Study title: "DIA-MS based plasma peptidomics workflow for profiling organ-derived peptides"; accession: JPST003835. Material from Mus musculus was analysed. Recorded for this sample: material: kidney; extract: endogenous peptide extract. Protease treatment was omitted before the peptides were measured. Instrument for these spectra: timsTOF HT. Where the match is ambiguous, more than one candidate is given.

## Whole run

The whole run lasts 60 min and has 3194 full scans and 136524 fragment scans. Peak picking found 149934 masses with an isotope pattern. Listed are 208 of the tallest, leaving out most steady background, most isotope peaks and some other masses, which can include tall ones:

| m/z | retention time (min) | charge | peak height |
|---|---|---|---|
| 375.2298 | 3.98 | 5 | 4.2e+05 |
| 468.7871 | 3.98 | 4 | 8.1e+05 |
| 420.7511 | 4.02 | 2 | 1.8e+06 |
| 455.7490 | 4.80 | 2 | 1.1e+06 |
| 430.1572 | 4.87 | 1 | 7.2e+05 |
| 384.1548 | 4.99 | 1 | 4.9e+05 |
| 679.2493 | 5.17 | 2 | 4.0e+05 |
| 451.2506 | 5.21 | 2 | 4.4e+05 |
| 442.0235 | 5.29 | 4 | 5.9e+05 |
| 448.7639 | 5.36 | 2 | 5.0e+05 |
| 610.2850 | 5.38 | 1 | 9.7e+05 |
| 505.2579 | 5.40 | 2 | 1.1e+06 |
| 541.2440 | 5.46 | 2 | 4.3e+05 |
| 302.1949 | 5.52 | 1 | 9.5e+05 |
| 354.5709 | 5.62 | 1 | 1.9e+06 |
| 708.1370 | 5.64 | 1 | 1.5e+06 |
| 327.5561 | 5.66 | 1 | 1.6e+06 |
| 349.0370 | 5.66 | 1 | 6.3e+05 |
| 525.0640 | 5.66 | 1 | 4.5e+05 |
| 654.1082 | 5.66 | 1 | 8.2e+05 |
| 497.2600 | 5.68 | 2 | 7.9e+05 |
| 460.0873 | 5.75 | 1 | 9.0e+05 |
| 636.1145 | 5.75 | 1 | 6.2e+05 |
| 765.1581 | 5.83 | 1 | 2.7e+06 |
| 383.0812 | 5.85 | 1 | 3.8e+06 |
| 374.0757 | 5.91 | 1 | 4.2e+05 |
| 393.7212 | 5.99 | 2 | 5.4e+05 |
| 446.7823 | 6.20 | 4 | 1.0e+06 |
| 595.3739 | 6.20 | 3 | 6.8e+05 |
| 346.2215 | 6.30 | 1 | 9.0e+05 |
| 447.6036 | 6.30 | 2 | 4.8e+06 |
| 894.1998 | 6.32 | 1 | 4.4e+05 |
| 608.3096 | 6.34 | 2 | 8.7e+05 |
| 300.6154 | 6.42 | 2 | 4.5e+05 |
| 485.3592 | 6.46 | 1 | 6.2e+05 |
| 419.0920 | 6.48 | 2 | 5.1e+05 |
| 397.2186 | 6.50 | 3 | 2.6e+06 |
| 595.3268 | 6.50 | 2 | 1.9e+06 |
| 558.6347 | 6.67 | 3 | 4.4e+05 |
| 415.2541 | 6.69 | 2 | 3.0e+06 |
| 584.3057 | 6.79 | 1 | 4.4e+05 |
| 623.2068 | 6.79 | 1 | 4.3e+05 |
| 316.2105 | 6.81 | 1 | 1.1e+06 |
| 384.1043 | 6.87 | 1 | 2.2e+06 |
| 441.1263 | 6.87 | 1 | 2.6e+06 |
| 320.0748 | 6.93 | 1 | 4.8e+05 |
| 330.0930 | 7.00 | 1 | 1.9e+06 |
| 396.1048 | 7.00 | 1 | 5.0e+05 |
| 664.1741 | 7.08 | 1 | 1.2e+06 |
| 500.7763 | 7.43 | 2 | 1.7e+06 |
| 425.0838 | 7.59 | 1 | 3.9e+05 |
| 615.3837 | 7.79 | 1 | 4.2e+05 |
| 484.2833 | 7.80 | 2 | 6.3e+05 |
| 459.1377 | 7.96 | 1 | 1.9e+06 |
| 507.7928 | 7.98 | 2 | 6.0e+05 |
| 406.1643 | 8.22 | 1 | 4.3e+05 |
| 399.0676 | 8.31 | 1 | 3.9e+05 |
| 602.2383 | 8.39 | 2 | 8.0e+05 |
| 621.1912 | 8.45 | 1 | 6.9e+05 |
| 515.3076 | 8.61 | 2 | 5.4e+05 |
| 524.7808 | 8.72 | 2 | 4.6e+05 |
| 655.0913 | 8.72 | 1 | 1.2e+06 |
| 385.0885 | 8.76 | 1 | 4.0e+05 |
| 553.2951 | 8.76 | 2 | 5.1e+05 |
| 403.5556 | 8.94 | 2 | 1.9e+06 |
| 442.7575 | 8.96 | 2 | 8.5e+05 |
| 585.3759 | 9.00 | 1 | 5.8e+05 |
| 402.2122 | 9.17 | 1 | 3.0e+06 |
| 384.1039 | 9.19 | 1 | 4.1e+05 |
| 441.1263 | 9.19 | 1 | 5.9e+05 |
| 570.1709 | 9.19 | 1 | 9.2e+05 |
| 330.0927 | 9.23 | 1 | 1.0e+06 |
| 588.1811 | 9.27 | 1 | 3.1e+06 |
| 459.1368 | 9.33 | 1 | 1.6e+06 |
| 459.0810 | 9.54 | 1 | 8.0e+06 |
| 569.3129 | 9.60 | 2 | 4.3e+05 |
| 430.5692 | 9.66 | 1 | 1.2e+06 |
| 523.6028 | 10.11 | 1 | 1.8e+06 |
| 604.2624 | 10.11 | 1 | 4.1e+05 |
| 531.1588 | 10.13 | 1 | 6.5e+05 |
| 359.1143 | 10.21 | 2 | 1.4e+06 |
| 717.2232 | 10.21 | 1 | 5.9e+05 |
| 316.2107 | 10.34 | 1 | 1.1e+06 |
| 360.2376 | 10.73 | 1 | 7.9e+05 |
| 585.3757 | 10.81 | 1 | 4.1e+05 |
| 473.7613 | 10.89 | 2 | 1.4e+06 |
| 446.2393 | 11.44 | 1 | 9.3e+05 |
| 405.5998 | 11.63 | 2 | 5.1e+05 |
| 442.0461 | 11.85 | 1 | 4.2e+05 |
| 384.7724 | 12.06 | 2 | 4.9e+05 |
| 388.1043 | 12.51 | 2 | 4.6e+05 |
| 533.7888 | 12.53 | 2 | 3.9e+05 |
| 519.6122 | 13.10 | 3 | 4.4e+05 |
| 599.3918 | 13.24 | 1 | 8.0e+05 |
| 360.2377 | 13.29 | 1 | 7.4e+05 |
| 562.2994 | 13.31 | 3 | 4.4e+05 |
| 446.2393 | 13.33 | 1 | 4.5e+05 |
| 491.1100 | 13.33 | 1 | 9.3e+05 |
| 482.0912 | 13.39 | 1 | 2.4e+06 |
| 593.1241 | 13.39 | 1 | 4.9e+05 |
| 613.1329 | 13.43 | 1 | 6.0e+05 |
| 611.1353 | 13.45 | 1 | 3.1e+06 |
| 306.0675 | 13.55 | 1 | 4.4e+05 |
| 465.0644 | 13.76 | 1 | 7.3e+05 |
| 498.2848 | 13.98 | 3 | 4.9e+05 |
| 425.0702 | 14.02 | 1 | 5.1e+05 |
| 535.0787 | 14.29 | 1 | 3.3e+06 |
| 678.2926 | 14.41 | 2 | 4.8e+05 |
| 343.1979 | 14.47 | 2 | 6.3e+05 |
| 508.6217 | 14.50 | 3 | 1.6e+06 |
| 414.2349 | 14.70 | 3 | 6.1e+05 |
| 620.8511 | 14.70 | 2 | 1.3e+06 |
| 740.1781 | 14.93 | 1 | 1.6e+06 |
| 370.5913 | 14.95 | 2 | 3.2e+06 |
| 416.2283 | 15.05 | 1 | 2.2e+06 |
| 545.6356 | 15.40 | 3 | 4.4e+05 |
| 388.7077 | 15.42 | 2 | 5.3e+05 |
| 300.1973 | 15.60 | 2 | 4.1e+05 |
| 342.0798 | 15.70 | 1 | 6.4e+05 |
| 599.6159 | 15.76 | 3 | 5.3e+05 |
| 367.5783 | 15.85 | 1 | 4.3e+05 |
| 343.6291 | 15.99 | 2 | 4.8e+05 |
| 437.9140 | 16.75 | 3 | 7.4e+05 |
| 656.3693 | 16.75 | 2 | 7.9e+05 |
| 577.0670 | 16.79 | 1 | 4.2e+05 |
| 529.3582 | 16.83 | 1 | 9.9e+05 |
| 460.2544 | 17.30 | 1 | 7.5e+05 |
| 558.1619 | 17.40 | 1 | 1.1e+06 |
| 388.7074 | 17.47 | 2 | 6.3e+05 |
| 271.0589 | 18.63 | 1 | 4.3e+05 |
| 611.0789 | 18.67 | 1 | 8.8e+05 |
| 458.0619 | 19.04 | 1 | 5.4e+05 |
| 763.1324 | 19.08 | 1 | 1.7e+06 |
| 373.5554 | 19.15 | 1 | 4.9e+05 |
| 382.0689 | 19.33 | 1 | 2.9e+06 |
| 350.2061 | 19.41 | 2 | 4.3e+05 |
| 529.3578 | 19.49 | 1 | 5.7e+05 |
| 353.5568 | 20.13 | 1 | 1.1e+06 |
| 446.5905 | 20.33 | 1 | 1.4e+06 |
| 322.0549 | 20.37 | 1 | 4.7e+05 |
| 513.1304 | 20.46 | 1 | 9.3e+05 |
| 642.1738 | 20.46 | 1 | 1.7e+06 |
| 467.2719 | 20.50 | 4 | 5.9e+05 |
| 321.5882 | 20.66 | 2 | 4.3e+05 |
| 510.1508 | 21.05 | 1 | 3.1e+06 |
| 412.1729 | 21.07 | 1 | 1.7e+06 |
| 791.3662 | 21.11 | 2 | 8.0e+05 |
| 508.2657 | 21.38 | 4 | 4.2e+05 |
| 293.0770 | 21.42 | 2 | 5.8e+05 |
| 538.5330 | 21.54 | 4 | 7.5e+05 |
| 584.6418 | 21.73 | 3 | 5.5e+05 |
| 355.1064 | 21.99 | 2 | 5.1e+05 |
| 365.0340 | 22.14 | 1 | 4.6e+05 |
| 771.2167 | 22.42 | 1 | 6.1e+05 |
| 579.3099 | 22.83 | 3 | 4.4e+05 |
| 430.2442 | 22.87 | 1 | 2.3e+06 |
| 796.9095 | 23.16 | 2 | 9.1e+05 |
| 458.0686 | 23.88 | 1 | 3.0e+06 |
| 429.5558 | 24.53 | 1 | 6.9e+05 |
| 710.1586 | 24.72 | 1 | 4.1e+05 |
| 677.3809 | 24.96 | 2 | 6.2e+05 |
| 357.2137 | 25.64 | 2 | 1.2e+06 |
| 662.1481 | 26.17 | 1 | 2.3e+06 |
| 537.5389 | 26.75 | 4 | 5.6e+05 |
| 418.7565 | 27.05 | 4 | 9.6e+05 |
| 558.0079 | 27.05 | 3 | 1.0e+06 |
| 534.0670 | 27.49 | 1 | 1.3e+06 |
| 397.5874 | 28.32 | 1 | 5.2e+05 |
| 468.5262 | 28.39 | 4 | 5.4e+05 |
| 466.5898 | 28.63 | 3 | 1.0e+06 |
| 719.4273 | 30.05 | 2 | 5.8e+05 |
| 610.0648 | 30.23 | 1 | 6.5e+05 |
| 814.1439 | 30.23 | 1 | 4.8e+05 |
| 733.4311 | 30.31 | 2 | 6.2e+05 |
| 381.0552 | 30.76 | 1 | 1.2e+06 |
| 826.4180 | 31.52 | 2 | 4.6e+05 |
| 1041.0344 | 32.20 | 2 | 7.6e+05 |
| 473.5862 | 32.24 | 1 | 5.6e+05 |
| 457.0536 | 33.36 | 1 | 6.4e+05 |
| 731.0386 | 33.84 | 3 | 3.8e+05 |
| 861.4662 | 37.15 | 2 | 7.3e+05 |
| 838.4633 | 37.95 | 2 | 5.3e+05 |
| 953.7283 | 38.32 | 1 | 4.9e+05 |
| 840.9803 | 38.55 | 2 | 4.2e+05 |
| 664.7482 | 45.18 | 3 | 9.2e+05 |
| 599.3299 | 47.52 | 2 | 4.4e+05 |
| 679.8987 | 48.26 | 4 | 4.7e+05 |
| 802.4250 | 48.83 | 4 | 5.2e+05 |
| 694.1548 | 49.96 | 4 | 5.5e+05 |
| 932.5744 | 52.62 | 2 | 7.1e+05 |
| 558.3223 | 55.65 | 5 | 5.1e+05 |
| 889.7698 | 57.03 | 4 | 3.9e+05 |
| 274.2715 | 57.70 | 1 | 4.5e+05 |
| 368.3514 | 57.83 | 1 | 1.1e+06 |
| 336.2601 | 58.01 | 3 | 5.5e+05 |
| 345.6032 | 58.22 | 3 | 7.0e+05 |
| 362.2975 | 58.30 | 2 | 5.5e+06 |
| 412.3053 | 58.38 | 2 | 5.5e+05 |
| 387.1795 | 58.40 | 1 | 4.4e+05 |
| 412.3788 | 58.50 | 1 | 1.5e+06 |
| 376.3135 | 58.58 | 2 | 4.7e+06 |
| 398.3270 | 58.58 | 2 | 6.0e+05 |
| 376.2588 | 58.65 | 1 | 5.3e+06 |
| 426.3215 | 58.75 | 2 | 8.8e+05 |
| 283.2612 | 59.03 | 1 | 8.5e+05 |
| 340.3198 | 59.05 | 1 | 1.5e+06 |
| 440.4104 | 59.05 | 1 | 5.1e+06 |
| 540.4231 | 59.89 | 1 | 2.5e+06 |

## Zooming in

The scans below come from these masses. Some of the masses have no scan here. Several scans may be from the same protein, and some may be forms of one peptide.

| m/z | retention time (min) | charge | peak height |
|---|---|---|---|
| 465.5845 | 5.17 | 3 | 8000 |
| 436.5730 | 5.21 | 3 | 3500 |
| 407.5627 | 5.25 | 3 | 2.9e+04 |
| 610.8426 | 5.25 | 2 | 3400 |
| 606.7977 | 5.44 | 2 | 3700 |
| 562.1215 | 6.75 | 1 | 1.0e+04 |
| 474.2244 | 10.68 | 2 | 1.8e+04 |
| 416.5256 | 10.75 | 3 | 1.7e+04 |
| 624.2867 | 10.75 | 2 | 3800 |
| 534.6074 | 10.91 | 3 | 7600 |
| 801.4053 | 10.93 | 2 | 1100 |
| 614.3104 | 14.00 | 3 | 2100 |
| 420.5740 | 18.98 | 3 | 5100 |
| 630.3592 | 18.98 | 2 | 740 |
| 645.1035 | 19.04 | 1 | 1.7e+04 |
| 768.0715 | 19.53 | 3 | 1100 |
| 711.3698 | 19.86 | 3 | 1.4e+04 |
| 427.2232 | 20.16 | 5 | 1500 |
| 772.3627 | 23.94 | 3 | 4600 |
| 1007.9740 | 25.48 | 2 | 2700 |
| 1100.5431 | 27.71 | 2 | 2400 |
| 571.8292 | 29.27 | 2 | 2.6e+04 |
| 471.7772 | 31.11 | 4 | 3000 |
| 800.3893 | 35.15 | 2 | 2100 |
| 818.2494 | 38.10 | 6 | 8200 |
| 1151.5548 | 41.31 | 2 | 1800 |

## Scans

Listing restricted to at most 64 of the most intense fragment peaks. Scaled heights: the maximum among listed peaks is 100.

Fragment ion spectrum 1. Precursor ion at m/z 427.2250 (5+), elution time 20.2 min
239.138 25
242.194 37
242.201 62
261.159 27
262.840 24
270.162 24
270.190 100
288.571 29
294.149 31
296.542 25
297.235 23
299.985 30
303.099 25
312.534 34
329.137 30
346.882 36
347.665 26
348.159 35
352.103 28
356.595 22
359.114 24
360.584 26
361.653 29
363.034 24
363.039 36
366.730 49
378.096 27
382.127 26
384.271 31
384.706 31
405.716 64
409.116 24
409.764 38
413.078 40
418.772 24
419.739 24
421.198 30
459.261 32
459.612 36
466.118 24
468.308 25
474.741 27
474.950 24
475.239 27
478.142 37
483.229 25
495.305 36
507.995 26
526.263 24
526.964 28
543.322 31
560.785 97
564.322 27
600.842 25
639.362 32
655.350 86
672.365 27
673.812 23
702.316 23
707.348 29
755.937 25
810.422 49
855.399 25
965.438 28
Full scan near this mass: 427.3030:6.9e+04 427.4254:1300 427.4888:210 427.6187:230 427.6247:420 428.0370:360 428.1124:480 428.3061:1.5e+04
Proposed peptide: RIPQSTLSEFYPRDSAKH, 0.60 / anything else, 0.40
Protein: V-type proton ATPase subunit B, brain isoform (Atp6v1b2, P62814), if the peptide is right
Assigned peaks: {"270.19": "b2+", "560.79": "y9++", "405.72": "y7++", "810.42": "y7+", "495.31": "b4+", "564.32": "b5-H2O+"}

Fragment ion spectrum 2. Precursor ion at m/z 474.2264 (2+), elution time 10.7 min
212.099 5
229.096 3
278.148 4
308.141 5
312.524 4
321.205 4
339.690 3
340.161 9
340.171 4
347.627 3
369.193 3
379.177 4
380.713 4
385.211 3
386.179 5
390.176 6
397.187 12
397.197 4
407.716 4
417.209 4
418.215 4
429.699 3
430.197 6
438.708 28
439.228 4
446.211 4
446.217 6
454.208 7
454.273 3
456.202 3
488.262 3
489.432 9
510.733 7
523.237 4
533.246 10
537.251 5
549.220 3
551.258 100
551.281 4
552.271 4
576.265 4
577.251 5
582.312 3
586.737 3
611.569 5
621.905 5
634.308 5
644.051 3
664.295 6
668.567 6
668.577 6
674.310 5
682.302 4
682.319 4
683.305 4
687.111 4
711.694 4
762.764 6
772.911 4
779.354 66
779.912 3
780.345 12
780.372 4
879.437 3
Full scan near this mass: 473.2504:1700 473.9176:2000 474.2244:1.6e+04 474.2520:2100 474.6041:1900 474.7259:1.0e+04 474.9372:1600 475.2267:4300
Proposed peptide: APPMPGGPHS, 0.99
Protein: MAPK-interacting and spindle-stabilizing protein-like (Mapk1ip1l, Q8BH93)
Assigned peaks: {"551.26": "b6+", "779.35": "y8+", "438.71": "y9++", "397.19": "b4+", "533.25": "b6-H2O+", "340.16": "y3+", "454.21": "y5+", "446.22": "internal-PGGPH", "664.30": "y7-H2O+", "390.18": "y8++", "537.25": "internal-PPMPGG", "379.18": "b4-H2O+", "682.30": "y7+", "429.70": "y9-H2O++", "369.19": "a4+"}

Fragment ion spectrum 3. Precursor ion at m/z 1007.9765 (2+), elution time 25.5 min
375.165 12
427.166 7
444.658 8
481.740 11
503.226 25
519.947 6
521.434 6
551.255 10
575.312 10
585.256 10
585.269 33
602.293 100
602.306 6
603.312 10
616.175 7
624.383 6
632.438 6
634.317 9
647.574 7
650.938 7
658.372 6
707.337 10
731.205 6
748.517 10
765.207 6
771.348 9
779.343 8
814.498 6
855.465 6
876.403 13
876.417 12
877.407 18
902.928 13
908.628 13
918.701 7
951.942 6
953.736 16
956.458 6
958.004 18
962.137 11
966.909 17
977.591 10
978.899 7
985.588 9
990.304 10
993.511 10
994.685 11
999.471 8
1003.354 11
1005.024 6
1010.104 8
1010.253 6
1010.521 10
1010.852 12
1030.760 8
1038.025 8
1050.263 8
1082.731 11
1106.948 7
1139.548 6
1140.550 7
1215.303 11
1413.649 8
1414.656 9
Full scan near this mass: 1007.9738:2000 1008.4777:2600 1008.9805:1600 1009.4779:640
Proposed peptide: NPYQVPSGPAGAPPMPGGPHS, 0.90
Protein: MAPK-interacting and spindle-stabilizing protein-like (Mapk1ip1l, Q8BH93)
Assigned peaks: {"602.29": "b5+", "585.27": "b5-NH3+", "503.23": "b4+", "876.40": "y9+", "375.17": "b3+", "551.26": "y6+", "707.34": "y16++", "1414.66": "y16+ 13C", "779.34": "y8+", "999.47": "prec-NH3++", "1413.65": "y16+", "1140.55": "b12+ 13C", "1139.55": "b12+"}

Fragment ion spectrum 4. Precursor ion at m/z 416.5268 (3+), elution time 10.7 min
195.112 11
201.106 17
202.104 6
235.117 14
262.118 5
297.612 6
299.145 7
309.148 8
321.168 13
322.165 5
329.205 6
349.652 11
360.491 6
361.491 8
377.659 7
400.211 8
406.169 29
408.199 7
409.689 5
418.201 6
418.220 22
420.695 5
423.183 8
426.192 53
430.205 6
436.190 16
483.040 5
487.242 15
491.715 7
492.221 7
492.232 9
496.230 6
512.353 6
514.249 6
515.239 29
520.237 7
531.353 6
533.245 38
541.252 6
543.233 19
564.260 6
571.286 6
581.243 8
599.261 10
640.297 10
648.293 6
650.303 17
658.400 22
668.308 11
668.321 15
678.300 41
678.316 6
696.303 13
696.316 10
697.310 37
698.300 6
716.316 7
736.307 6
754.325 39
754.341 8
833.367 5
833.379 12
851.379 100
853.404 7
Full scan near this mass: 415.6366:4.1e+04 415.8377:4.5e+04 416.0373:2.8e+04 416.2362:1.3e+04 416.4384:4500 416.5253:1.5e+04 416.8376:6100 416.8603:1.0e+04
Proposed peptide: APPMPGGPHSYH, 0.99
Protein: MAPK-interacting and spindle-stabilizing protein-like (Mapk1ip1l, Q8BH93)
Assigned peaks: {"851.38": "y8+", "426.19": "y8++", "754.33": "y7+", "533.25": "b6-H2O+", "697.31": "y6+", "406.17": "y3+", "543.23": "y4+", "377.66": "y7++", "492.22": "y9++ 13C", "491.72": "y9++", "736.31": "y7-H2O+", "833.37": "y8-H2O+"}

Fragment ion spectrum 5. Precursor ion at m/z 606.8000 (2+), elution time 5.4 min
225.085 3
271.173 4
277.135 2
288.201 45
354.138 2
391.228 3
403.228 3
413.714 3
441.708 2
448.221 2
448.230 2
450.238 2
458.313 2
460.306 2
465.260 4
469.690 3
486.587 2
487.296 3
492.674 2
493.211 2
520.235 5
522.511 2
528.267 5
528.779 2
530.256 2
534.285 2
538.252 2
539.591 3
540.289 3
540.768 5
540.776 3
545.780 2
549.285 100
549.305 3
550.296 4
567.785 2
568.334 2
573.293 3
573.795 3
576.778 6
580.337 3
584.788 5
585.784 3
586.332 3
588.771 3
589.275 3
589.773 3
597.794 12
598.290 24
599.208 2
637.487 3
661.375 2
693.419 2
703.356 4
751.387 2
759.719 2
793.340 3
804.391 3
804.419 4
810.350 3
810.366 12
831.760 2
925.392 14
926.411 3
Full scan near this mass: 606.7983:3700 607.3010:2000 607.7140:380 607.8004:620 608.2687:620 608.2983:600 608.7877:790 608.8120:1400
Proposed peptide: DHRTYHDLR, 0.90
Assigned peaks: {"549.29": "y8++", "288.20": "y2+", "598.29": "prec-NH3++", "925.39": "b7+", "597.79": "prec-H2O++", "810.37": "b6+", "540.77": "y8-NH3++", "703.36": "y5+", "271.17": "y2-NH3+", "403.23": "y3+", "540.29": "y4+", "804.39": "y6+", "793.34": "b6-NH3+", "493.21": "b4-NH3+"}

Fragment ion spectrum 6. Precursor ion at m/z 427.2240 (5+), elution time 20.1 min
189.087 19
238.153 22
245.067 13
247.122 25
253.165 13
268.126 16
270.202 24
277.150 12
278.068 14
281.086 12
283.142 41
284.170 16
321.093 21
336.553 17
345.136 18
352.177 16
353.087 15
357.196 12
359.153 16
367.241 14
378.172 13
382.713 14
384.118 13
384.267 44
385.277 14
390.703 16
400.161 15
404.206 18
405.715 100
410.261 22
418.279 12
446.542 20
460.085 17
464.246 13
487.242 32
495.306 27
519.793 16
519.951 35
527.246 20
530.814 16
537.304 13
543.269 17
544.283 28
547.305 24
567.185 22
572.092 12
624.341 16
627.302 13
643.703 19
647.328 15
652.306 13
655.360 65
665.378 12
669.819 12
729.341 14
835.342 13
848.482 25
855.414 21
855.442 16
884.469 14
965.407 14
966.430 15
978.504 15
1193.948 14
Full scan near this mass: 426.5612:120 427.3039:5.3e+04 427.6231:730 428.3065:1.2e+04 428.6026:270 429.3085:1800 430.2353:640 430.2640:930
Proposed peptide: RIPQSTLSEFYPRDSAKH, 0.90
Protein: V-type proton ATPase subunit B, brain isoform (Atp6v1b2, P62814)
Assigned peaks: {"405.72": "y7++", "487.24": "y8++", "495.31": "b4+", "284.17": "y2+", "367.24": "b3+", "253.17": "b2-NH3+", "665.38": "b6-H2O+"}

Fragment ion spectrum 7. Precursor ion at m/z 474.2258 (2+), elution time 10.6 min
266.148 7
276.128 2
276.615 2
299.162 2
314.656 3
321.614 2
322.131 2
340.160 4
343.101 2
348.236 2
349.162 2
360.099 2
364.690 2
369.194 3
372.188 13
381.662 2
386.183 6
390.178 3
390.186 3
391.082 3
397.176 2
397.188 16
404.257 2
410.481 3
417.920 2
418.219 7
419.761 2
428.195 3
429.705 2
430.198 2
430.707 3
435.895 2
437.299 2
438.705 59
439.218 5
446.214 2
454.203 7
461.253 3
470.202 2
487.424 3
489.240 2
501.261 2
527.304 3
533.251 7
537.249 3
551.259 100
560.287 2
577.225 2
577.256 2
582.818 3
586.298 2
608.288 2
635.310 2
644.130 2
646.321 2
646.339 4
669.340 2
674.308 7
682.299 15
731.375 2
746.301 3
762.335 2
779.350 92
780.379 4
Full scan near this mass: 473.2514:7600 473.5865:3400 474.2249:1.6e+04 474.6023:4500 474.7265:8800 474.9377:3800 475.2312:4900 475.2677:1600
The same precursor as scan 2 and at about the same time. Recurring here: scan 2's b4+, b6+, y3+, y5+, y7+, y8+, y8++ and y9++.
Proposed peptide: APPMPGGPHS, 0.99
Protein: MAPK-interacting and spindle-stabilizing protein-like (Mapk1ip1l, Q8BH93)
Assigned peaks: {"551.26": "b6+", "779.35": "y8+", "438.71": "y9++", "397.19": "b4+", "682.30": "y7+", "533.25": "b6-H2O+", "266.15": "b3+", "454.20": "y5+", "340.16": "y3+", "390.18": "y8++", "537.25": "internal-PPMPGG", "369.19": "a4+", "608.29": "b7+", "349.16": "internal-GGPH", "446.21": "internal-PGGPH", "276.13": "y6++", "429.71": "y9-H2O++"}

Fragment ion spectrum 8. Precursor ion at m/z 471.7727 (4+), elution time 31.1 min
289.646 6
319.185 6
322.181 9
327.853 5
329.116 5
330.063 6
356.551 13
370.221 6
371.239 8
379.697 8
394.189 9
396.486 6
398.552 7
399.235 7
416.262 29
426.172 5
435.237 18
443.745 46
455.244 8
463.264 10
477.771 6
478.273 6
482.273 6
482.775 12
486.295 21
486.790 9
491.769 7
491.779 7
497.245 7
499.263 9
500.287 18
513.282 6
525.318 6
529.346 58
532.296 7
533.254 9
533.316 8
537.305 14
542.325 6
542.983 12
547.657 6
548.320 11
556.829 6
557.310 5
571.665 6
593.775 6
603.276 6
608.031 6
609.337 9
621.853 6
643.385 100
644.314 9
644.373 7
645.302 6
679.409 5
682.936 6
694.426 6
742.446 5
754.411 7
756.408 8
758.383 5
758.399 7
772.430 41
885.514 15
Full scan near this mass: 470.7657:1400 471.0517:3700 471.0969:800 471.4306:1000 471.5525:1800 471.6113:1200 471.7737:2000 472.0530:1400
Proposed peptide: KDNRFPKILENLRLQ, 0.90
Protein: Creatine kinase U-type, mitochondrial (Ckmt1, P30275)
Assigned peaks: {"643.39": "y5+", "529.35": "y4+", "443.75": "b7++", "772.43": "y6+", "416.26": "y3+", "435.24": "b7-NH3++", "500.29": "b8++", "885.51": "y7+", "548.32": "b9-NH3++", "644.31": "b5-NH3+", "379.70": "b6++", "754.41": "y6-H2O+", "399.24": "y3-NH3+", "491.78": "b8-NH3++", "758.40": "b6+", "497.25": "b4-NH3+", "556.83": "b9++", "542.33": "b13+++", "547.66": "y13+++"}

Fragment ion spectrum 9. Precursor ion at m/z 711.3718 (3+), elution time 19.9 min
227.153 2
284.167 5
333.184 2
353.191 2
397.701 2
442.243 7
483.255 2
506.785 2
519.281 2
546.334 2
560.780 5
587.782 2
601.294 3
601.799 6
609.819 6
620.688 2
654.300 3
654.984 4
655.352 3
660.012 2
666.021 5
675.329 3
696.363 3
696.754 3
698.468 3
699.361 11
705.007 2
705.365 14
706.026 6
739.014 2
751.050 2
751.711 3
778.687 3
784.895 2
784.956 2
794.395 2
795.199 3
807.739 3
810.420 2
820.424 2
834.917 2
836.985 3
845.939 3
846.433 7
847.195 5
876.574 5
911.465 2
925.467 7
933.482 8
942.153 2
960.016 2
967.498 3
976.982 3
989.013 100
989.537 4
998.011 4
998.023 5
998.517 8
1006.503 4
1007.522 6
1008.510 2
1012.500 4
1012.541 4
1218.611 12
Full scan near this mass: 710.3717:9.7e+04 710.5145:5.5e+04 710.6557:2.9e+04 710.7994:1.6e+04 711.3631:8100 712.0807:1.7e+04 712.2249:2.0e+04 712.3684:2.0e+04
Proposed peptide: RIPQSTLSEFYPRDSAKH, 0.90
Protein: V-type proton ATPase subunit B, brain isoform (Atp6v1b2, P62814)
Assigned peaks: {"989.01": "b17++", "705.37": "prec-H2O+++", "442.24": "y4+", "560.78": "y9++", "1012.54": "b9+", "655.35": "internal-PRDSAK", "810.42": "y7+"}

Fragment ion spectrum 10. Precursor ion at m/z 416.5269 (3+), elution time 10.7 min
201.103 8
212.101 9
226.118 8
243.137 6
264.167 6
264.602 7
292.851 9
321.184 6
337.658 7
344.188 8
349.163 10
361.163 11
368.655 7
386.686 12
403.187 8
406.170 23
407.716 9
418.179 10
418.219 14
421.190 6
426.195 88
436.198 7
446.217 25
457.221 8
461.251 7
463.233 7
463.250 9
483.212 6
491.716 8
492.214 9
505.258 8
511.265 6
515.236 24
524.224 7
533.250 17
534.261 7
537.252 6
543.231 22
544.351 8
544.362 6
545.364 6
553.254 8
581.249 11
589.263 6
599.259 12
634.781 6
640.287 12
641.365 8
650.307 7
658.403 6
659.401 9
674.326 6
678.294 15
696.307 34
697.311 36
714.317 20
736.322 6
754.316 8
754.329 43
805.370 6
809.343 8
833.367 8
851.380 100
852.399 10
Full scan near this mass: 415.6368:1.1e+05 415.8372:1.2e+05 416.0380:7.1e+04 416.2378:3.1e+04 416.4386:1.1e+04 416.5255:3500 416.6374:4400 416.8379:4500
Same precursor as scan 4 and at about the same time. Recurring here: scan 4's y3+, y4+, y6+, y7+, y8+, y8++ and y9++.
Proposed peptide: APPMPGGPHSYH, 0.99
Protein: MAPK-interacting and spindle-stabilizing protein-like (Mapk1ip1l, Q8BH93)
Assigned peaks: {"851.38": "y8+", "426.20": "y8++", "754.33": "y7+", "697.31": "y6+", "446.22": "internal-PGGPH", "406.17": "y3+", "543.23": "y4+", "533.25": "b6-H2O+", "640.29": "y5+", "349.16": "internal-GGPH", "212.10": "internal-PGG", "492.21": "y9++ 13C", "491.72": "y9++", "833.37": "y8-H2O+", "537.25": "internal-PPMPGG", "736.32": "y7-H2O+"}

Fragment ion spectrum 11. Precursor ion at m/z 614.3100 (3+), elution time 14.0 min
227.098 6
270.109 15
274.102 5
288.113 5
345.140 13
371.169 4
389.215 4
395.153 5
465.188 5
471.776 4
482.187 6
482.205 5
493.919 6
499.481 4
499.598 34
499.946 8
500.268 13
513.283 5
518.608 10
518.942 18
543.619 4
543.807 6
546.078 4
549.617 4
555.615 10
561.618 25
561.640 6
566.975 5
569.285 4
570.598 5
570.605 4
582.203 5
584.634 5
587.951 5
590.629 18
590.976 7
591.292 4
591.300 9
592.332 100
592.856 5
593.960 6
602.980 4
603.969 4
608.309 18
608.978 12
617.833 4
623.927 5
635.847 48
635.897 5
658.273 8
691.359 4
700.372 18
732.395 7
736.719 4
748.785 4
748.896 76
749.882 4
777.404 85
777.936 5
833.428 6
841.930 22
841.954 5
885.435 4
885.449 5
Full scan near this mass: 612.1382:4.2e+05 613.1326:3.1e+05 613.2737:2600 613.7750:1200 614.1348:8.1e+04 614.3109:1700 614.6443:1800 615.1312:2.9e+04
Proposed peptide: ASEGPESPGSSRPSVAGLR, 0.99
Protein: PDZ and LIM domain protein 5 (Pdlim5, Q8CI51)
Assigned peaks: {"592.33": "y12++", "777.40": "y16++", "748.90": "y15++", "635.85": "y13++", "561.62": "y17+++", "841.93": "y17++", "590.63": "y18+++", "700.37": "y14++", "518.94": "y16+++ 13C", "608.31": "prec-H2O+++", "270.11": "b3-H2O+", "345.14": "b4+", "518.61": "y16+++", "658.27": "b7+", "543.81": "y11++", "833.43": "y17-NH3++", "274.10": "internal-SEG", "288.11": "b3+", "885.45": "y18++", "691.36": "y14-H2O++", "471.78": "y9++"}

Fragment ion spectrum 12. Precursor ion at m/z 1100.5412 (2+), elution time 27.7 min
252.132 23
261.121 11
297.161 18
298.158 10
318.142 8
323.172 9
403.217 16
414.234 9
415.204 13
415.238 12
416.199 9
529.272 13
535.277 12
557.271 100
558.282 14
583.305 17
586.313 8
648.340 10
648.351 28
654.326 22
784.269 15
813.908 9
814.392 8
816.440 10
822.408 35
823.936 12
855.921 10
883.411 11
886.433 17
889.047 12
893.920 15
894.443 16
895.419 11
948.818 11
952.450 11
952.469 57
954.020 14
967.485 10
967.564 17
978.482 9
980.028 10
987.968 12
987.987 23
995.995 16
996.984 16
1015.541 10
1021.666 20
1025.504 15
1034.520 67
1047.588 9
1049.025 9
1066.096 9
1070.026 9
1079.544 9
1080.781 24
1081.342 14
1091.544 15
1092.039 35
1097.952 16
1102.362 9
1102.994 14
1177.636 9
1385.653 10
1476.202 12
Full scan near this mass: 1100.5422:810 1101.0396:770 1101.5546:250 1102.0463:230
Proposed peptide: GPAAPYPGPAGSYPTPAPHPALN, 0.90
Protein: MAPK-interacting and spindle-stabilizing protein-like (Mapk1ip1l, Q8BH93)
Assigned peaks: {"557.27": "b6+", "1034.52": "b22++", "952.47": "y19++", "822.41": "y17++", "1092.04": "prec-NH3++", "648.35": "y6+", "252.13": "internal-PGP", "987.99": "y20++", "654.33": "b7+", "297.16": "b4+", "1091.54": "prec-H2O++", "893.92": "b19++", "1025.50": "b22-H2O++", "529.27": "a6+", "895.42": "y18-NH3++", "816.44": "y8+", "414.23": "y4+", "323.17": "internal-PGPA", "813.91": "y17-NH3++", "318.14": "internal-YPG"}

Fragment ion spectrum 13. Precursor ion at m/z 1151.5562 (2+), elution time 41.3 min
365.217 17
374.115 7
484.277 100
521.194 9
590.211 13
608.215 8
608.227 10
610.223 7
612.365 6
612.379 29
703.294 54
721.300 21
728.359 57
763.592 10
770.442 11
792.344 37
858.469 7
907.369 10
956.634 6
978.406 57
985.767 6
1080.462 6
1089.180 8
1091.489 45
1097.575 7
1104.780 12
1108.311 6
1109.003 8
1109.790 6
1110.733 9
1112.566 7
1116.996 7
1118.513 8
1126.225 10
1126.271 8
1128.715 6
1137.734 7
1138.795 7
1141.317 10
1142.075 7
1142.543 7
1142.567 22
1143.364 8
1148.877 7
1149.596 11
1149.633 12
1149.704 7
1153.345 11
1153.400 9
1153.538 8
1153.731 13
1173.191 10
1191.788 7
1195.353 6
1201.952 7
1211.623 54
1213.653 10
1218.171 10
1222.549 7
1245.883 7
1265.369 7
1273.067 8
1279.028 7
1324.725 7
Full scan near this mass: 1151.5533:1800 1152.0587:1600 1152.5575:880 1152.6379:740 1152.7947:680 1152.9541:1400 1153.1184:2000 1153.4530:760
Proposed peptide: [Acetyl]-SDEFSLADALPEQSSAKPPAVT, 0.99
Protein: MAPK-interacting and spindle-stabilizing protein-like (Mapk1ip1l, Q8BH93)
Assigned peaks: {"484.28": "y5+", "978.41": "b9+", "1211.62": "y12+", "703.29": "b6-H2O+", "1091.49": "b10+", "792.34": "b7+", "721.30": "b6+", "365.22": "internal-PPAV", "590.21": "b5-H2O+", "770.44": "y8+", "907.37": "b8+", "521.19": "b4+", "608.22": "b5+", "1142.54": "prec-H2O++", "374.12": "b3+", "1324.73": "y13+", "612.37": "y6+"}

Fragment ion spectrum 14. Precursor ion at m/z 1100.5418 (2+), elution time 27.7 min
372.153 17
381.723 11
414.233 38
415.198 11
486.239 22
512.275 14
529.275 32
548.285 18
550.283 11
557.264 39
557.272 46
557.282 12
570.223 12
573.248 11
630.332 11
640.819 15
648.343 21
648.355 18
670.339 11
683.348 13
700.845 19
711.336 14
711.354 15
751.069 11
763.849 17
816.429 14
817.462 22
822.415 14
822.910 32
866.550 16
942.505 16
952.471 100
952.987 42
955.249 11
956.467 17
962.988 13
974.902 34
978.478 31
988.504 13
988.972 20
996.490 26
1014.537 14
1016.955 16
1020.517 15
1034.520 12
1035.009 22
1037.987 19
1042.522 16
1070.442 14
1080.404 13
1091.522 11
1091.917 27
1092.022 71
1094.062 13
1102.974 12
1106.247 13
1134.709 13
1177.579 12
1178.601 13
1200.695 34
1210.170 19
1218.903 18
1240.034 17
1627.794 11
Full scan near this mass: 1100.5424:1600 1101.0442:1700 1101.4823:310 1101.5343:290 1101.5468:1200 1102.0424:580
The same precursor as scan 12 and at about the same time. Recurring here: scan 12's b6+, b22++, y4+, y6+, y8+, y17++ and y19++.
Proposed peptide: GPAAPYPGPAGSYPTPAPHPALN, 0.90
Protein: MAPK-interacting and spindle-stabilizing protein-like (Mapk1ip1l, Q8BH93)
Assigned peaks: {"952.47": "y19++", "1092.02": "prec-NH3++", "557.27": "b6+", "414.23": "y4+", "529.28": "a6+", "648.34": "y6+", "711.35": "b8+", "1014.54": "y10+", "816.43": "y8+", "822.42": "y17++", "683.35": "a8+", "1177.58": "y11+", "1034.52": "b22++", "415.20": "internal-PYPG", "1091.52": "prec-H2O++"}

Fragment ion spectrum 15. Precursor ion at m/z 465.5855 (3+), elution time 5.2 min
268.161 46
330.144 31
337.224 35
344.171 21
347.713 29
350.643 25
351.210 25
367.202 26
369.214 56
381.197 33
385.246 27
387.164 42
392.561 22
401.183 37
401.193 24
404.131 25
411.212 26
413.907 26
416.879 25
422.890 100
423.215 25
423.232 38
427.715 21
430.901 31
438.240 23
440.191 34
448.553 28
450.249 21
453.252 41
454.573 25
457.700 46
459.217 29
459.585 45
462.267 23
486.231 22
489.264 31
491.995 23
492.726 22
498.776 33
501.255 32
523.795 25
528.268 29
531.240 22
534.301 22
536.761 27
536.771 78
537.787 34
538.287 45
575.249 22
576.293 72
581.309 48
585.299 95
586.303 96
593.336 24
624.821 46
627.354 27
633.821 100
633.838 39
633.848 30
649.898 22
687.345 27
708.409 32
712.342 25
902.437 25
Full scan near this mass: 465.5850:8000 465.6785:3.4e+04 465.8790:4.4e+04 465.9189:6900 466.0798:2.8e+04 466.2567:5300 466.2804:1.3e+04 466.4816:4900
Proposed peptide: KPPAVTNTKAGHSS, 0.99
Protein: MAPK-interacting and spindle-stabilizing protein-like (Mapk1ip1l, Q8BH93)
Assigned peaks: {"422.89": "y13+++", "633.82": "y13++", "586.30": "y6+", "585.30": "y12++", "536.77": "y11++", "576.29": "y12-H2O++", "369.21": "internal-PAVT", "624.82": "y13-H2O++", "459.59": "prec-H2O+++", "387.16": "y4+", "440.19": "y5-H2O+", "708.41": "b7+", "501.26": "y10++", "330.14": "y3+", "528.27": "y11-NH3++", "687.35": "y7+", "902.44": "y9+", "401.19": "y8++", "344.17": "y7++"}

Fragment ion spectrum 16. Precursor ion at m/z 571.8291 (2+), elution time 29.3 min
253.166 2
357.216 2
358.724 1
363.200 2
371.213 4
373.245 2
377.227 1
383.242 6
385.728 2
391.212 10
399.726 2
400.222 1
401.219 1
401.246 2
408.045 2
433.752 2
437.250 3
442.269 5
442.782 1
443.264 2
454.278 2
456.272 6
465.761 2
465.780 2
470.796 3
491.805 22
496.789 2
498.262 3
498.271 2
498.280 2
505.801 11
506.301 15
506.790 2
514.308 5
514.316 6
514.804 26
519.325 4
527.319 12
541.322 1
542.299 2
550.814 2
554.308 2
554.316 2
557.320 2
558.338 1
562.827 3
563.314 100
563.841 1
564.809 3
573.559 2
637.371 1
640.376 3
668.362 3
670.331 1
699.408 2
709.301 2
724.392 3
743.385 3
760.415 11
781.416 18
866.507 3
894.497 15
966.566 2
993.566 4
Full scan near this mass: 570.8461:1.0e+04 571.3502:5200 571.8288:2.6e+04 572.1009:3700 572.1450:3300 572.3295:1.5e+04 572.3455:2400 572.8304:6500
Proposed peptide: [Acetyl]-ALRAMRGIVN, 0.98
Protein: V-type proton ATPase subunit B, brain isoform (Atp6v1b2, P62814)
Assigned peaks: {"563.31": "prec-NH3++", "781.42": "b7-NH3+", "894.50": "b8-NH3+", "505.80": "b9++", "760.42": "y7+", "391.21": "b7-NH3++", "456.27": "b8++", "383.24": "b3+", "371.21": "b6++", "993.57": "b9-NH3+", "743.39": "y7-NH3+", "724.39": "b6-NH3+", "437.25": "b4-NH3+", "562.83": "prec-H2O++", "454.28": "b4+", "399.73": "b7++", "506.79": "y9-NH3++", "558.34": "y5+"}

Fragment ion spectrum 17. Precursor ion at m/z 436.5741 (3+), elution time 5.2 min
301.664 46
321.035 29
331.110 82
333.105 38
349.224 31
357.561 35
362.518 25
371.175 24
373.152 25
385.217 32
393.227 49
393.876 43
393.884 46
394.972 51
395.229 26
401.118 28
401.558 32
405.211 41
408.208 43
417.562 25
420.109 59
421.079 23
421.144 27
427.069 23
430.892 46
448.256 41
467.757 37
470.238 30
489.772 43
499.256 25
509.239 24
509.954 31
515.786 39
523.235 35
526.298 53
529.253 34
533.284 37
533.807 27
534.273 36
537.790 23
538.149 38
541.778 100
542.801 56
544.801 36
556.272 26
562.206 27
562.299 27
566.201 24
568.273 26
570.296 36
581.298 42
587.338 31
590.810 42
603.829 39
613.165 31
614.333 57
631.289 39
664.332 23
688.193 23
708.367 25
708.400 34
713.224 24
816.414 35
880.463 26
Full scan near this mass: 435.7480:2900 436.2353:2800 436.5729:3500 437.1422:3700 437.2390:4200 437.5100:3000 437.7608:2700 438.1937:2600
Relative to scan 15, the neutral mass is about 87.03 Da lighter. The peaks in common include scan 15's b7+. Shifted by that mass, divided by the ion's charge: that scan's y6+ to 499.26 (y5+ here), y12++ to 541.78 (y11++ here), y13+++ to 393.88 (y12+++ here).
Proposed peptide: KPPAVTNTKAGHS, 0.90
Protein: MAPK-interacting and spindle-stabilizing protein-like (Mapk1ip1l, Q8BH93)
Assigned peaks: {"541.78": "y11++", "430.89": "prec-NH3+++", "408.21": "y8++", "393.88": "y12+++", "581.30": "y12-H2O++", "708.40": "b7+", "499.26": "y5+", "371.18": "y4+"}

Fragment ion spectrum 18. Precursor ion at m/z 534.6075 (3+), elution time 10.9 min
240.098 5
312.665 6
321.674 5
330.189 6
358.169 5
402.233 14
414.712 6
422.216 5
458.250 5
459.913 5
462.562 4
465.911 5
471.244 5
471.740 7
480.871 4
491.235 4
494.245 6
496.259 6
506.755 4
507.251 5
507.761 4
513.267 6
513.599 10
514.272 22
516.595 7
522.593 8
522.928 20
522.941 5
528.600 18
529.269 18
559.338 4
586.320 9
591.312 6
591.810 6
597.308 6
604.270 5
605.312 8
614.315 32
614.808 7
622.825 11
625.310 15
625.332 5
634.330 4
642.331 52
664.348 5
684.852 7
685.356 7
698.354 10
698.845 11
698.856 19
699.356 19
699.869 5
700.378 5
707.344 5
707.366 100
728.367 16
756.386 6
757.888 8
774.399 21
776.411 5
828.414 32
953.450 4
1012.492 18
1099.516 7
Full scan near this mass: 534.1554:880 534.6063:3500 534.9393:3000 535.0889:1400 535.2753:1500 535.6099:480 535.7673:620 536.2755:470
Proposed peptide: STSVKSPSWQRPNQ, 0.99
Protein: PDZ and LIM domain protein 5 (Pdlim5, Q8CI51)
Assigned peaks: {"707.37": "y12++", "642.33": "y5+", "614.32": "y10++", "828.41": "y6+", "514.27": "y4+", "774.40": "b8+", "699.36": "y12-NH3++ 13C", "698.86": "y12-NH3++", "1012.49": "y8+", "528.60": "prec-H2O+++", "728.37": "b13++", "625.31": "y5-NH3+", "402.23": "internal-SVKS", "622.83": "b11++", "698.35": "y12-H2O++", "757.89": "y13++", "605.31": "y10-H2O++", "471.74": "b9-H2O++", "1099.52": "y9+", "756.39": "b8-H2O+", "414.71": "y6++", "496.26": "y4-H2O+", "471.24": "internal-WQR", "358.17": "y3+", "321.67": "y5++", "506.76": "y8++"}

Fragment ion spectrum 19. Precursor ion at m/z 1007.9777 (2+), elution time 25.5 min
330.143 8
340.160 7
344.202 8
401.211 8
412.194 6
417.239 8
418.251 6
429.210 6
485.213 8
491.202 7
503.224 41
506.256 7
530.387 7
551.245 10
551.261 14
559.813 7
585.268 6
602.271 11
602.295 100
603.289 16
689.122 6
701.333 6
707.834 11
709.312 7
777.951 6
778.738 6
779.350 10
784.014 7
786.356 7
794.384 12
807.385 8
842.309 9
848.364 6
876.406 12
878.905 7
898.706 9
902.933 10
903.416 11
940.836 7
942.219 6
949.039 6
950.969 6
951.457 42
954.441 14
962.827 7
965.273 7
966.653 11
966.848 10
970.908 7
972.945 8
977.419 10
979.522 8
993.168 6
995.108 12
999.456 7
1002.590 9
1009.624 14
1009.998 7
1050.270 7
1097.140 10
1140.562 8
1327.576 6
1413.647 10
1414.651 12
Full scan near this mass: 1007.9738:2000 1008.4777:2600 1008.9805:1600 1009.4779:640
Same precursor as scan 3 and at about the same time. Shared peaks include that scan's b4+, b5+, y6+, y8+, y9+ and y16+.
Proposed peptide: NPYQVPSGPAGAPPMPGGPHS, 0.90
Protein: MAPK-interacting and spindle-stabilizing protein-like (Mapk1ip1l, Q8BH93)
Assigned peaks: {"602.30": "b5+", "503.22": "b4+", "551.26": "y6+", "876.41": "y9+", "1414.65": "y16+ 13C", "1413.65": "y16+", "779.35": "y8+", "485.21": "b4-H2O+", "340.16": "y3+", "999.46": "prec-NH3++", "585.27": "b5-NH3+", "950.97": "y20++"}

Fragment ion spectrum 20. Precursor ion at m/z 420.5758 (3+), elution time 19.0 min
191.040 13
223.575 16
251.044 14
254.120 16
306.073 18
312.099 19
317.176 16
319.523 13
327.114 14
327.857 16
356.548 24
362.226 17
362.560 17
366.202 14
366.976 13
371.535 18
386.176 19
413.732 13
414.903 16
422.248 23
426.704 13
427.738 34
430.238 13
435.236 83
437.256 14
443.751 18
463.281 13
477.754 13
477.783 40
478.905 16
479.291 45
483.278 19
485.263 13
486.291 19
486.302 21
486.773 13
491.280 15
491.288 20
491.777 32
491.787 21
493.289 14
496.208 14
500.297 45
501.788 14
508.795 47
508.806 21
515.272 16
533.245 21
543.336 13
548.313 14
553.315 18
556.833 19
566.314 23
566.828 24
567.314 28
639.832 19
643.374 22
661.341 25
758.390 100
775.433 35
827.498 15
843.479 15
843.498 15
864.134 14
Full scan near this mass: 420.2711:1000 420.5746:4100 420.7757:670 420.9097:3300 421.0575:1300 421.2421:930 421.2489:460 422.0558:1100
Relative to scan 8, the neutral mass is about 624.36 Da lighter. Shared peaks include scan 8's b6+, b7++, b8++ and b9++.
Proposed peptide: KDNRFPKILE, 0.99
Protein: Creatine kinase U-type, mitochondrial (Ckmt1, P30275)
Assigned peaks: {"758.39": "b6+", "435.24": "b7-NH3++", "508.80": "y8++", "500.30": "b8++", "491.78": "b8-NH3++", "661.34": "b5+", "566.31": "y9++", "491.79": "b8-H2O++ 13C", "533.25": "internal-DNRF", "491.29": "b8-H2O++", "556.83": "b9++", "386.18": "internal-DNR", "443.75": "b7++", "515.27": "internal-NRFP", "414.90": "prec-NH3+++", "548.31": "b9-NH3++"}

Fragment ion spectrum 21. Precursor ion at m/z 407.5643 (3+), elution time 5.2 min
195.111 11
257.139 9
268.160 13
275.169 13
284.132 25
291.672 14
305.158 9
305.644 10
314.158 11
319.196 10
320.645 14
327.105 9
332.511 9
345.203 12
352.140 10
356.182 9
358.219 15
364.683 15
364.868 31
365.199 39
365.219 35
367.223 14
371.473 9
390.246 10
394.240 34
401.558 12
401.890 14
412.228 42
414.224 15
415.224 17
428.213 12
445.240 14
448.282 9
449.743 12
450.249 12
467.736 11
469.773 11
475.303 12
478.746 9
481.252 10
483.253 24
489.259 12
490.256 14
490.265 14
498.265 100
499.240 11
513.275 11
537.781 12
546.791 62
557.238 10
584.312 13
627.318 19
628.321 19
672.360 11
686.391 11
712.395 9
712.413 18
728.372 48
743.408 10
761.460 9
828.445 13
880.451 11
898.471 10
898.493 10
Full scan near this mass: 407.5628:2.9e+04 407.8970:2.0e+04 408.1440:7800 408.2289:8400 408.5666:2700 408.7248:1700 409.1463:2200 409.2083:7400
Compared with scan 15, this peptide measures about 174.06 Da lighter. Moved by the same mass, divided by the ion's charge: that scan's y6+ to 412.23 (y4+ here), y7+ to 513.28 (y5+ here), y7++ to 257.14 (y5++ here), y9+ to 728.37 (y7+ here), y10++ to 414.22 (y8++ here).
Proposed peptide: KPPAVTNTKAGH, 0.99
Protein: MAPK-interacting and spindle-stabilizing protein-like (Mapk1ip1l, Q8BH93)
Assigned peaks: {"498.27": "y10++", "546.79": "y11++", "728.37": "y7+", "412.23": "y4+", "365.22": "internal-PPAV", "394.24": "b4+", "284.13": "y3+", "483.25": "internal-PAVTN", "627.32": "y6+", "364.68": "y7++", "414.22": "y8++", "445.24": "internal-TNTK", "401.89": "prec-NH3+++", "450.25": "y9++ 13C", "401.56": "prec-H2O+++", "475.30": "b5-H2O+", "449.74": "y9++", "489.26": "y10-H2O++", "537.78": "y11-H2O++", "513.28": "y5+", "880.45": "y9-H2O+", "195.11": "internal-PP", "898.47": "y9+", "305.16": "y6-H2O++", "257.14": "y5++", "332.51": "y10+++"}

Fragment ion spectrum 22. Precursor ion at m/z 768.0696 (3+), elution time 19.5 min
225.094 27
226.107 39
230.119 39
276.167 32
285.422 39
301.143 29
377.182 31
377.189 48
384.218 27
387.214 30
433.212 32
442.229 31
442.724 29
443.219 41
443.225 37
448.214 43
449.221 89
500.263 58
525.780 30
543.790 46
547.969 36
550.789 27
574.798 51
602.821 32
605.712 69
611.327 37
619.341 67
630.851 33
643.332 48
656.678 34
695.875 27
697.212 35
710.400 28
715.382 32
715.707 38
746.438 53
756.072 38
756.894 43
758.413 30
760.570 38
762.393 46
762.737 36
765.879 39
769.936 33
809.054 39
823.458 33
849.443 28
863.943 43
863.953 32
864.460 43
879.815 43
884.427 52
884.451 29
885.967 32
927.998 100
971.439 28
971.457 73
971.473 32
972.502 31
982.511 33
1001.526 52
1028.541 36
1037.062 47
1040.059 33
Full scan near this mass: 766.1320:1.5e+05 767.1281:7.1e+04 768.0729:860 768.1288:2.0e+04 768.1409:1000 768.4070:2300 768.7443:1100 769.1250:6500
Proposed peptide: SAAAFKPVGSTSVKSPSWQRPN, 0.90
Protein: PDZ and LIM domain protein 5 (Pdlim5, Q8CI51)
Assigned peaks: {"928.00": "y17++", "500.26": "b11-H2O++", "1001.53": "y18++", "884.43": "y7+", "643.33": "y11++", "1037.06": "b20++", "543.79": "b12-H2O++", "762.39": "prec-NH3+++", "448.21": "b5+", "756.89": "y14-H2O++", "863.94": "y16++", "765.88": "y14++", "1028.54": "b20-NH3++", "715.38": "y20+++", "885.97": "b18-H2O++", "971.47": "y8+", "442.23": "internal-PVGST", "758.41": "b16++", "442.72": "y7++"}

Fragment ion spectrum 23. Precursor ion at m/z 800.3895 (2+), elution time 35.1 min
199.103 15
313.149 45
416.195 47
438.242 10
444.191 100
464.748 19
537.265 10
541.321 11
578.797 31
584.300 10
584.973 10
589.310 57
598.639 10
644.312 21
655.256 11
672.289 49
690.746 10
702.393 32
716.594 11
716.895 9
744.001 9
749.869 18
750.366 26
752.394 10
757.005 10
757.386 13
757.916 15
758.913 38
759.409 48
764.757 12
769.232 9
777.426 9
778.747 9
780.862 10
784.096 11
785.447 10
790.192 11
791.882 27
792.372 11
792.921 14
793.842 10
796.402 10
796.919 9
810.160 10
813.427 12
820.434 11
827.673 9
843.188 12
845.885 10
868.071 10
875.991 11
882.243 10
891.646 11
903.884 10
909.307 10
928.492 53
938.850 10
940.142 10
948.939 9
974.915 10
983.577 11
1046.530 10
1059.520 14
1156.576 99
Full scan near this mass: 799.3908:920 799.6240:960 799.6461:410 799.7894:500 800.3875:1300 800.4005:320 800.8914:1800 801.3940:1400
Proposed peptide: TPNMPMPELPRPYG, 0.99
Protein: MAPK-interacting and spindle-stabilizing protein-like (Mapk1ip1l, Q8BH93)
Assigned peaks: {"444.19": "b4+", "1156.58": "y10+", "589.31": "y5+", "928.49": "y8+", "672.29": "b6+", "416.20": "a4+", "313.15": "b3+", "702.39": "y6+", "578.80": "y10++", "791.88": "prec-NH3++", "750.37": "y13++ 13C", "644.31": "y11++", "464.75": "y8++", "749.87": "y13++", "1059.52": "y9+", "813.43": "y7-H2O+", "655.26": "b6-NH3+"}

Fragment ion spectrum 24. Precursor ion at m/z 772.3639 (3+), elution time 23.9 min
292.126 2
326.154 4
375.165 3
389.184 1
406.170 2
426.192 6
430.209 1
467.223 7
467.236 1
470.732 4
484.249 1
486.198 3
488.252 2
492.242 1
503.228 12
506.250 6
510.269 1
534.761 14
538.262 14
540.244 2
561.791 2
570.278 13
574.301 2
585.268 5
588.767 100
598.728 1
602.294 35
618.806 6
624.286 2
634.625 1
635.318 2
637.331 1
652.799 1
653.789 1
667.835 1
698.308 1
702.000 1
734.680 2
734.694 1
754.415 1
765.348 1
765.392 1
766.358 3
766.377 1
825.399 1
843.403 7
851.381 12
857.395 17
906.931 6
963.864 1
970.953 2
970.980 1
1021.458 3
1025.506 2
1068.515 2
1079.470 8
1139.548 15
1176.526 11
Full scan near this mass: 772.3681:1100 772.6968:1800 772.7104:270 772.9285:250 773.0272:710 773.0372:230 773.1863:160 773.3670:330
Against scan 19, the neutral mass is about 300.13 Da heavier. Shared peaks include scan 19's b4+ and b5+. Shifted by that mass: that scan's y6+ to 851.38 (y8+ here), y8+ to 1079.47 (y10+ here), y9+ to 1176.53 (y11+ here).
Proposed peptide: NPYQVPSGPAGAPPMPGGPHSYH, 0.98
Protein: MAPK-interacting and spindle-stabilizing protein-like (Mapk1ip1l, Q8BH93)
Assigned peaks: {"588.77": "y11++", "602.29": "b5+", "857.40": "y18++", "1139.55": "b12+", "503.23": "b4+", "851.38": "y8+", "1176.53": "y11+", "1079.47": "y10+", "467.22": "internal-PSGPAG", "843.40": "b8+", "906.93": "y19++", "426.19": "y8++", "585.27": "b5-NH3+", "326.15": "internal-PPM", "375.17": "b3+", "486.20": "b4-NH3+", "766.36": "prec-H2O+++", "540.24": "y10++", "574.30": "a5+", "406.17": "y3+", "624.29": "y12++", "970.95": "y20++", "1068.52": "b11+", "488.25": "internal-PYQV", "765.35": "y16++", "702.00": "y21+++", "389.18": "internal-PYQ", "825.40": "b8-H2O+", "652.80": "y13++"}

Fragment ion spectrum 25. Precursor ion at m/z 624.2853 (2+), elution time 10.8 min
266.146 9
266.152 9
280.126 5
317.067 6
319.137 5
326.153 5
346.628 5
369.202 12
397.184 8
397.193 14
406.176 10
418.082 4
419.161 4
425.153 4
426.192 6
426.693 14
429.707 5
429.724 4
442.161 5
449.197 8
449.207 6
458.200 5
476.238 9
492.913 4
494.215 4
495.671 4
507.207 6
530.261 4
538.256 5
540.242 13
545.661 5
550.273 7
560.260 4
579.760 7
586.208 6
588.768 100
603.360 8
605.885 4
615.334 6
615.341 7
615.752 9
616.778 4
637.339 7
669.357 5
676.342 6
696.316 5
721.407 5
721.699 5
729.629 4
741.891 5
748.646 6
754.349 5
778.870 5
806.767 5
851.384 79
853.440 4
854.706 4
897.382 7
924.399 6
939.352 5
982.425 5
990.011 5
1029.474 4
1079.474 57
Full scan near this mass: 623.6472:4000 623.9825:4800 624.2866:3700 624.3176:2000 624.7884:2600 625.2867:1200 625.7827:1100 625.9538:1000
Same neutral mass as scan 4, at another charge and at about the same time. Recurring here: that scan's y3+, y8+ and y8++.
Proposed peptide: APPMPGGPHSYH, 0.99
Protein: MAPK-interacting and spindle-stabilizing protein-like (Mapk1ip1l, Q8BH93)
Assigned peaks: {"588.77": "y11++", "851.38": "y8+", "1079.47": "y10+", "397.19": "b4+", "540.24": "y10++", "406.18": "y3+", "266.15": "b3+", "476.24": "b5-H2O+", "579.76": "y11-H2O++", "426.19": "y8++", "326.15": "internal-PPM", "982.43": "y9+", "319.14": "y2+"}

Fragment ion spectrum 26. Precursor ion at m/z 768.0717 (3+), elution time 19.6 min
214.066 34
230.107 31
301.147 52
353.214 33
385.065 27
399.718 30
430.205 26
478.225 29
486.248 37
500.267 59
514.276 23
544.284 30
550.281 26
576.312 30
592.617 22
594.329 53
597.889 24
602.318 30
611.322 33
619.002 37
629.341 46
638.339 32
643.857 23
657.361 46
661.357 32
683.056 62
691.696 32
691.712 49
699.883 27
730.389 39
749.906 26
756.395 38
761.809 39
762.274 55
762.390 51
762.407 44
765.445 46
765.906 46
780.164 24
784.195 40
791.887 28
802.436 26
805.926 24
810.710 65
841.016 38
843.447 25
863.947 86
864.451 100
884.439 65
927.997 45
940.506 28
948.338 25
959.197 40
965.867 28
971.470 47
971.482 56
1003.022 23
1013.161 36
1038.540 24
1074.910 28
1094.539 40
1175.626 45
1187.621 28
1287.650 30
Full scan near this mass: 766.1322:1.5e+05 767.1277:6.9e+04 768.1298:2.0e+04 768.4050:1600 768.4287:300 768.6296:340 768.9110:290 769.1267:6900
Same precursor as scan 22 and at about the same time. Recurring here: that scan's y7+, y8+, y16++ and y17++.
Proposed peptide: SAAAFKPVGSTSVKSPSWQRPN, 0.90
Protein: PDZ and LIM domain protein 5 (Pdlim5, Q8CI51)
Assigned peaks: {"864.45": "y16++ 13C", "863.95": "y16++", "884.44": "y7+", "500.27": "b11-H2O++", "301.15": "b4+", "762.39": "prec-NH3+++", "971.47": "y8+", "657.36": "b14-H2O++", "928.00": "y17++", "486.25": "y8++", "691.70": "y19+++", "544.28": "b12-NH3++", "576.31": "b6+", "602.32": "b13++", "430.21": "b5-H2O+", "550.28": "y9++", "749.91": "b16-NH3++", "514.28": "y4+"}

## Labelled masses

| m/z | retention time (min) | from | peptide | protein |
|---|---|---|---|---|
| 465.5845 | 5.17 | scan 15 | KPPAVTNTKAGHSS | Mapk1ip1l |
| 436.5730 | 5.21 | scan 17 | KPPAVTNTKAGHS | Mapk1ip1l |
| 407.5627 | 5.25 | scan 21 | KPPAVTNTKAGH | Mapk1ip1l |
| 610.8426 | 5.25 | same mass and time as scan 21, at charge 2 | KPPAVTNTKAGH | Mapk1ip1l |
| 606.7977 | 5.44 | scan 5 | DHRTYHDLR | - |
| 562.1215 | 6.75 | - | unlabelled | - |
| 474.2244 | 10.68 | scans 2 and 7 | APPMPGGPHS | Mapk1ip1l |
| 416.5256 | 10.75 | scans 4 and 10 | APPMPGGPHSYH | Mapk1ip1l |
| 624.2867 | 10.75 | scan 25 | APPMPGGPHSYH | Mapk1ip1l |
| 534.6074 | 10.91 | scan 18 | STSVKSPSWQRPNQ | Pdlim5 |
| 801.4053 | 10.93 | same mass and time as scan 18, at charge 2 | STSVKSPSWQRPNQ | Pdlim5 |
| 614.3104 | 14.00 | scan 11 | ASEGPESPGSSRPSVAGLR | Pdlim5 |
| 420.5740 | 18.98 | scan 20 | KDNRFPKILE | Ckmt1 |
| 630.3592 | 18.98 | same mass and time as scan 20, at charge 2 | KDNRFPKILE | Ckmt1 |
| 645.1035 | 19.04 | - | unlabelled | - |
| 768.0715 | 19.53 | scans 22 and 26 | SAAAFKPVGSTSVKSPSWQRPN | Pdlim5 |
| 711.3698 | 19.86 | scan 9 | RIPQSTLSEFYPRDSAKH | Atp6v1b2 |
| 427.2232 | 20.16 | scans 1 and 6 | RIPQSTLSEFYPRDSAKH | Atp6v1b2 |
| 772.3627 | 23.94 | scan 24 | NPYQVPSGPAGAPPMPGGPHSYH | Mapk1ip1l |
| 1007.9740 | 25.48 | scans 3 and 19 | NPYQVPSGPAGAPPMPGGPHS | Mapk1ip1l |
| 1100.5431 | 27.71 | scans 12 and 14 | GPAAPYPGPAGSYPTPAPHPALN | Mapk1ip1l |
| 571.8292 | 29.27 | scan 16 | [Acetyl]-ALRAMRGIVN | Atp6v1b2 |
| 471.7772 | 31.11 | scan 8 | KDNRFPKILENLRLQ | Ckmt1 |
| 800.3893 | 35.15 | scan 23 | TPNMPMPELPRPYG | Mapk1ip1l |
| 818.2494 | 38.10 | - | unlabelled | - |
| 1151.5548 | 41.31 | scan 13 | [Acetyl]-SDEFSLADALPEQSSAKPPAVT | Mapk1ip1l |

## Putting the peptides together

- Scans 2, 3, 4, 7, 10, 12, 13, 14, 15, 17, 19, 21, 23, 24 and 25: 10 peptides of MAPK-interacting and spindle-stabilizing protein-like (Mapk1ip1l, Q8BH93). These scans cover residues 2-31, 119-132 and 197-242 of its 242 residues.
- Scans 6, 9 and 16: 2 peptides of V-type proton ATPase subunit B, brain isoform (Atp6v1b2, P62814). These scans cover residues 2-11 and 494-511 of its 511 residues. Scan 1 may belong here too.
- Scans 8 and 20: 2 peptides of Creatine kinase U-type, mitochondrial (Ckmt1, P30275). These scans cover residues 338-352 of its 418 residues.
- Scans 11, 18, 22 and 26: 3 peptides of PDZ and LIM domain protein 5 (Pdlim5, Q8CI51). These scans cover residues 326-367 of its 591 residues.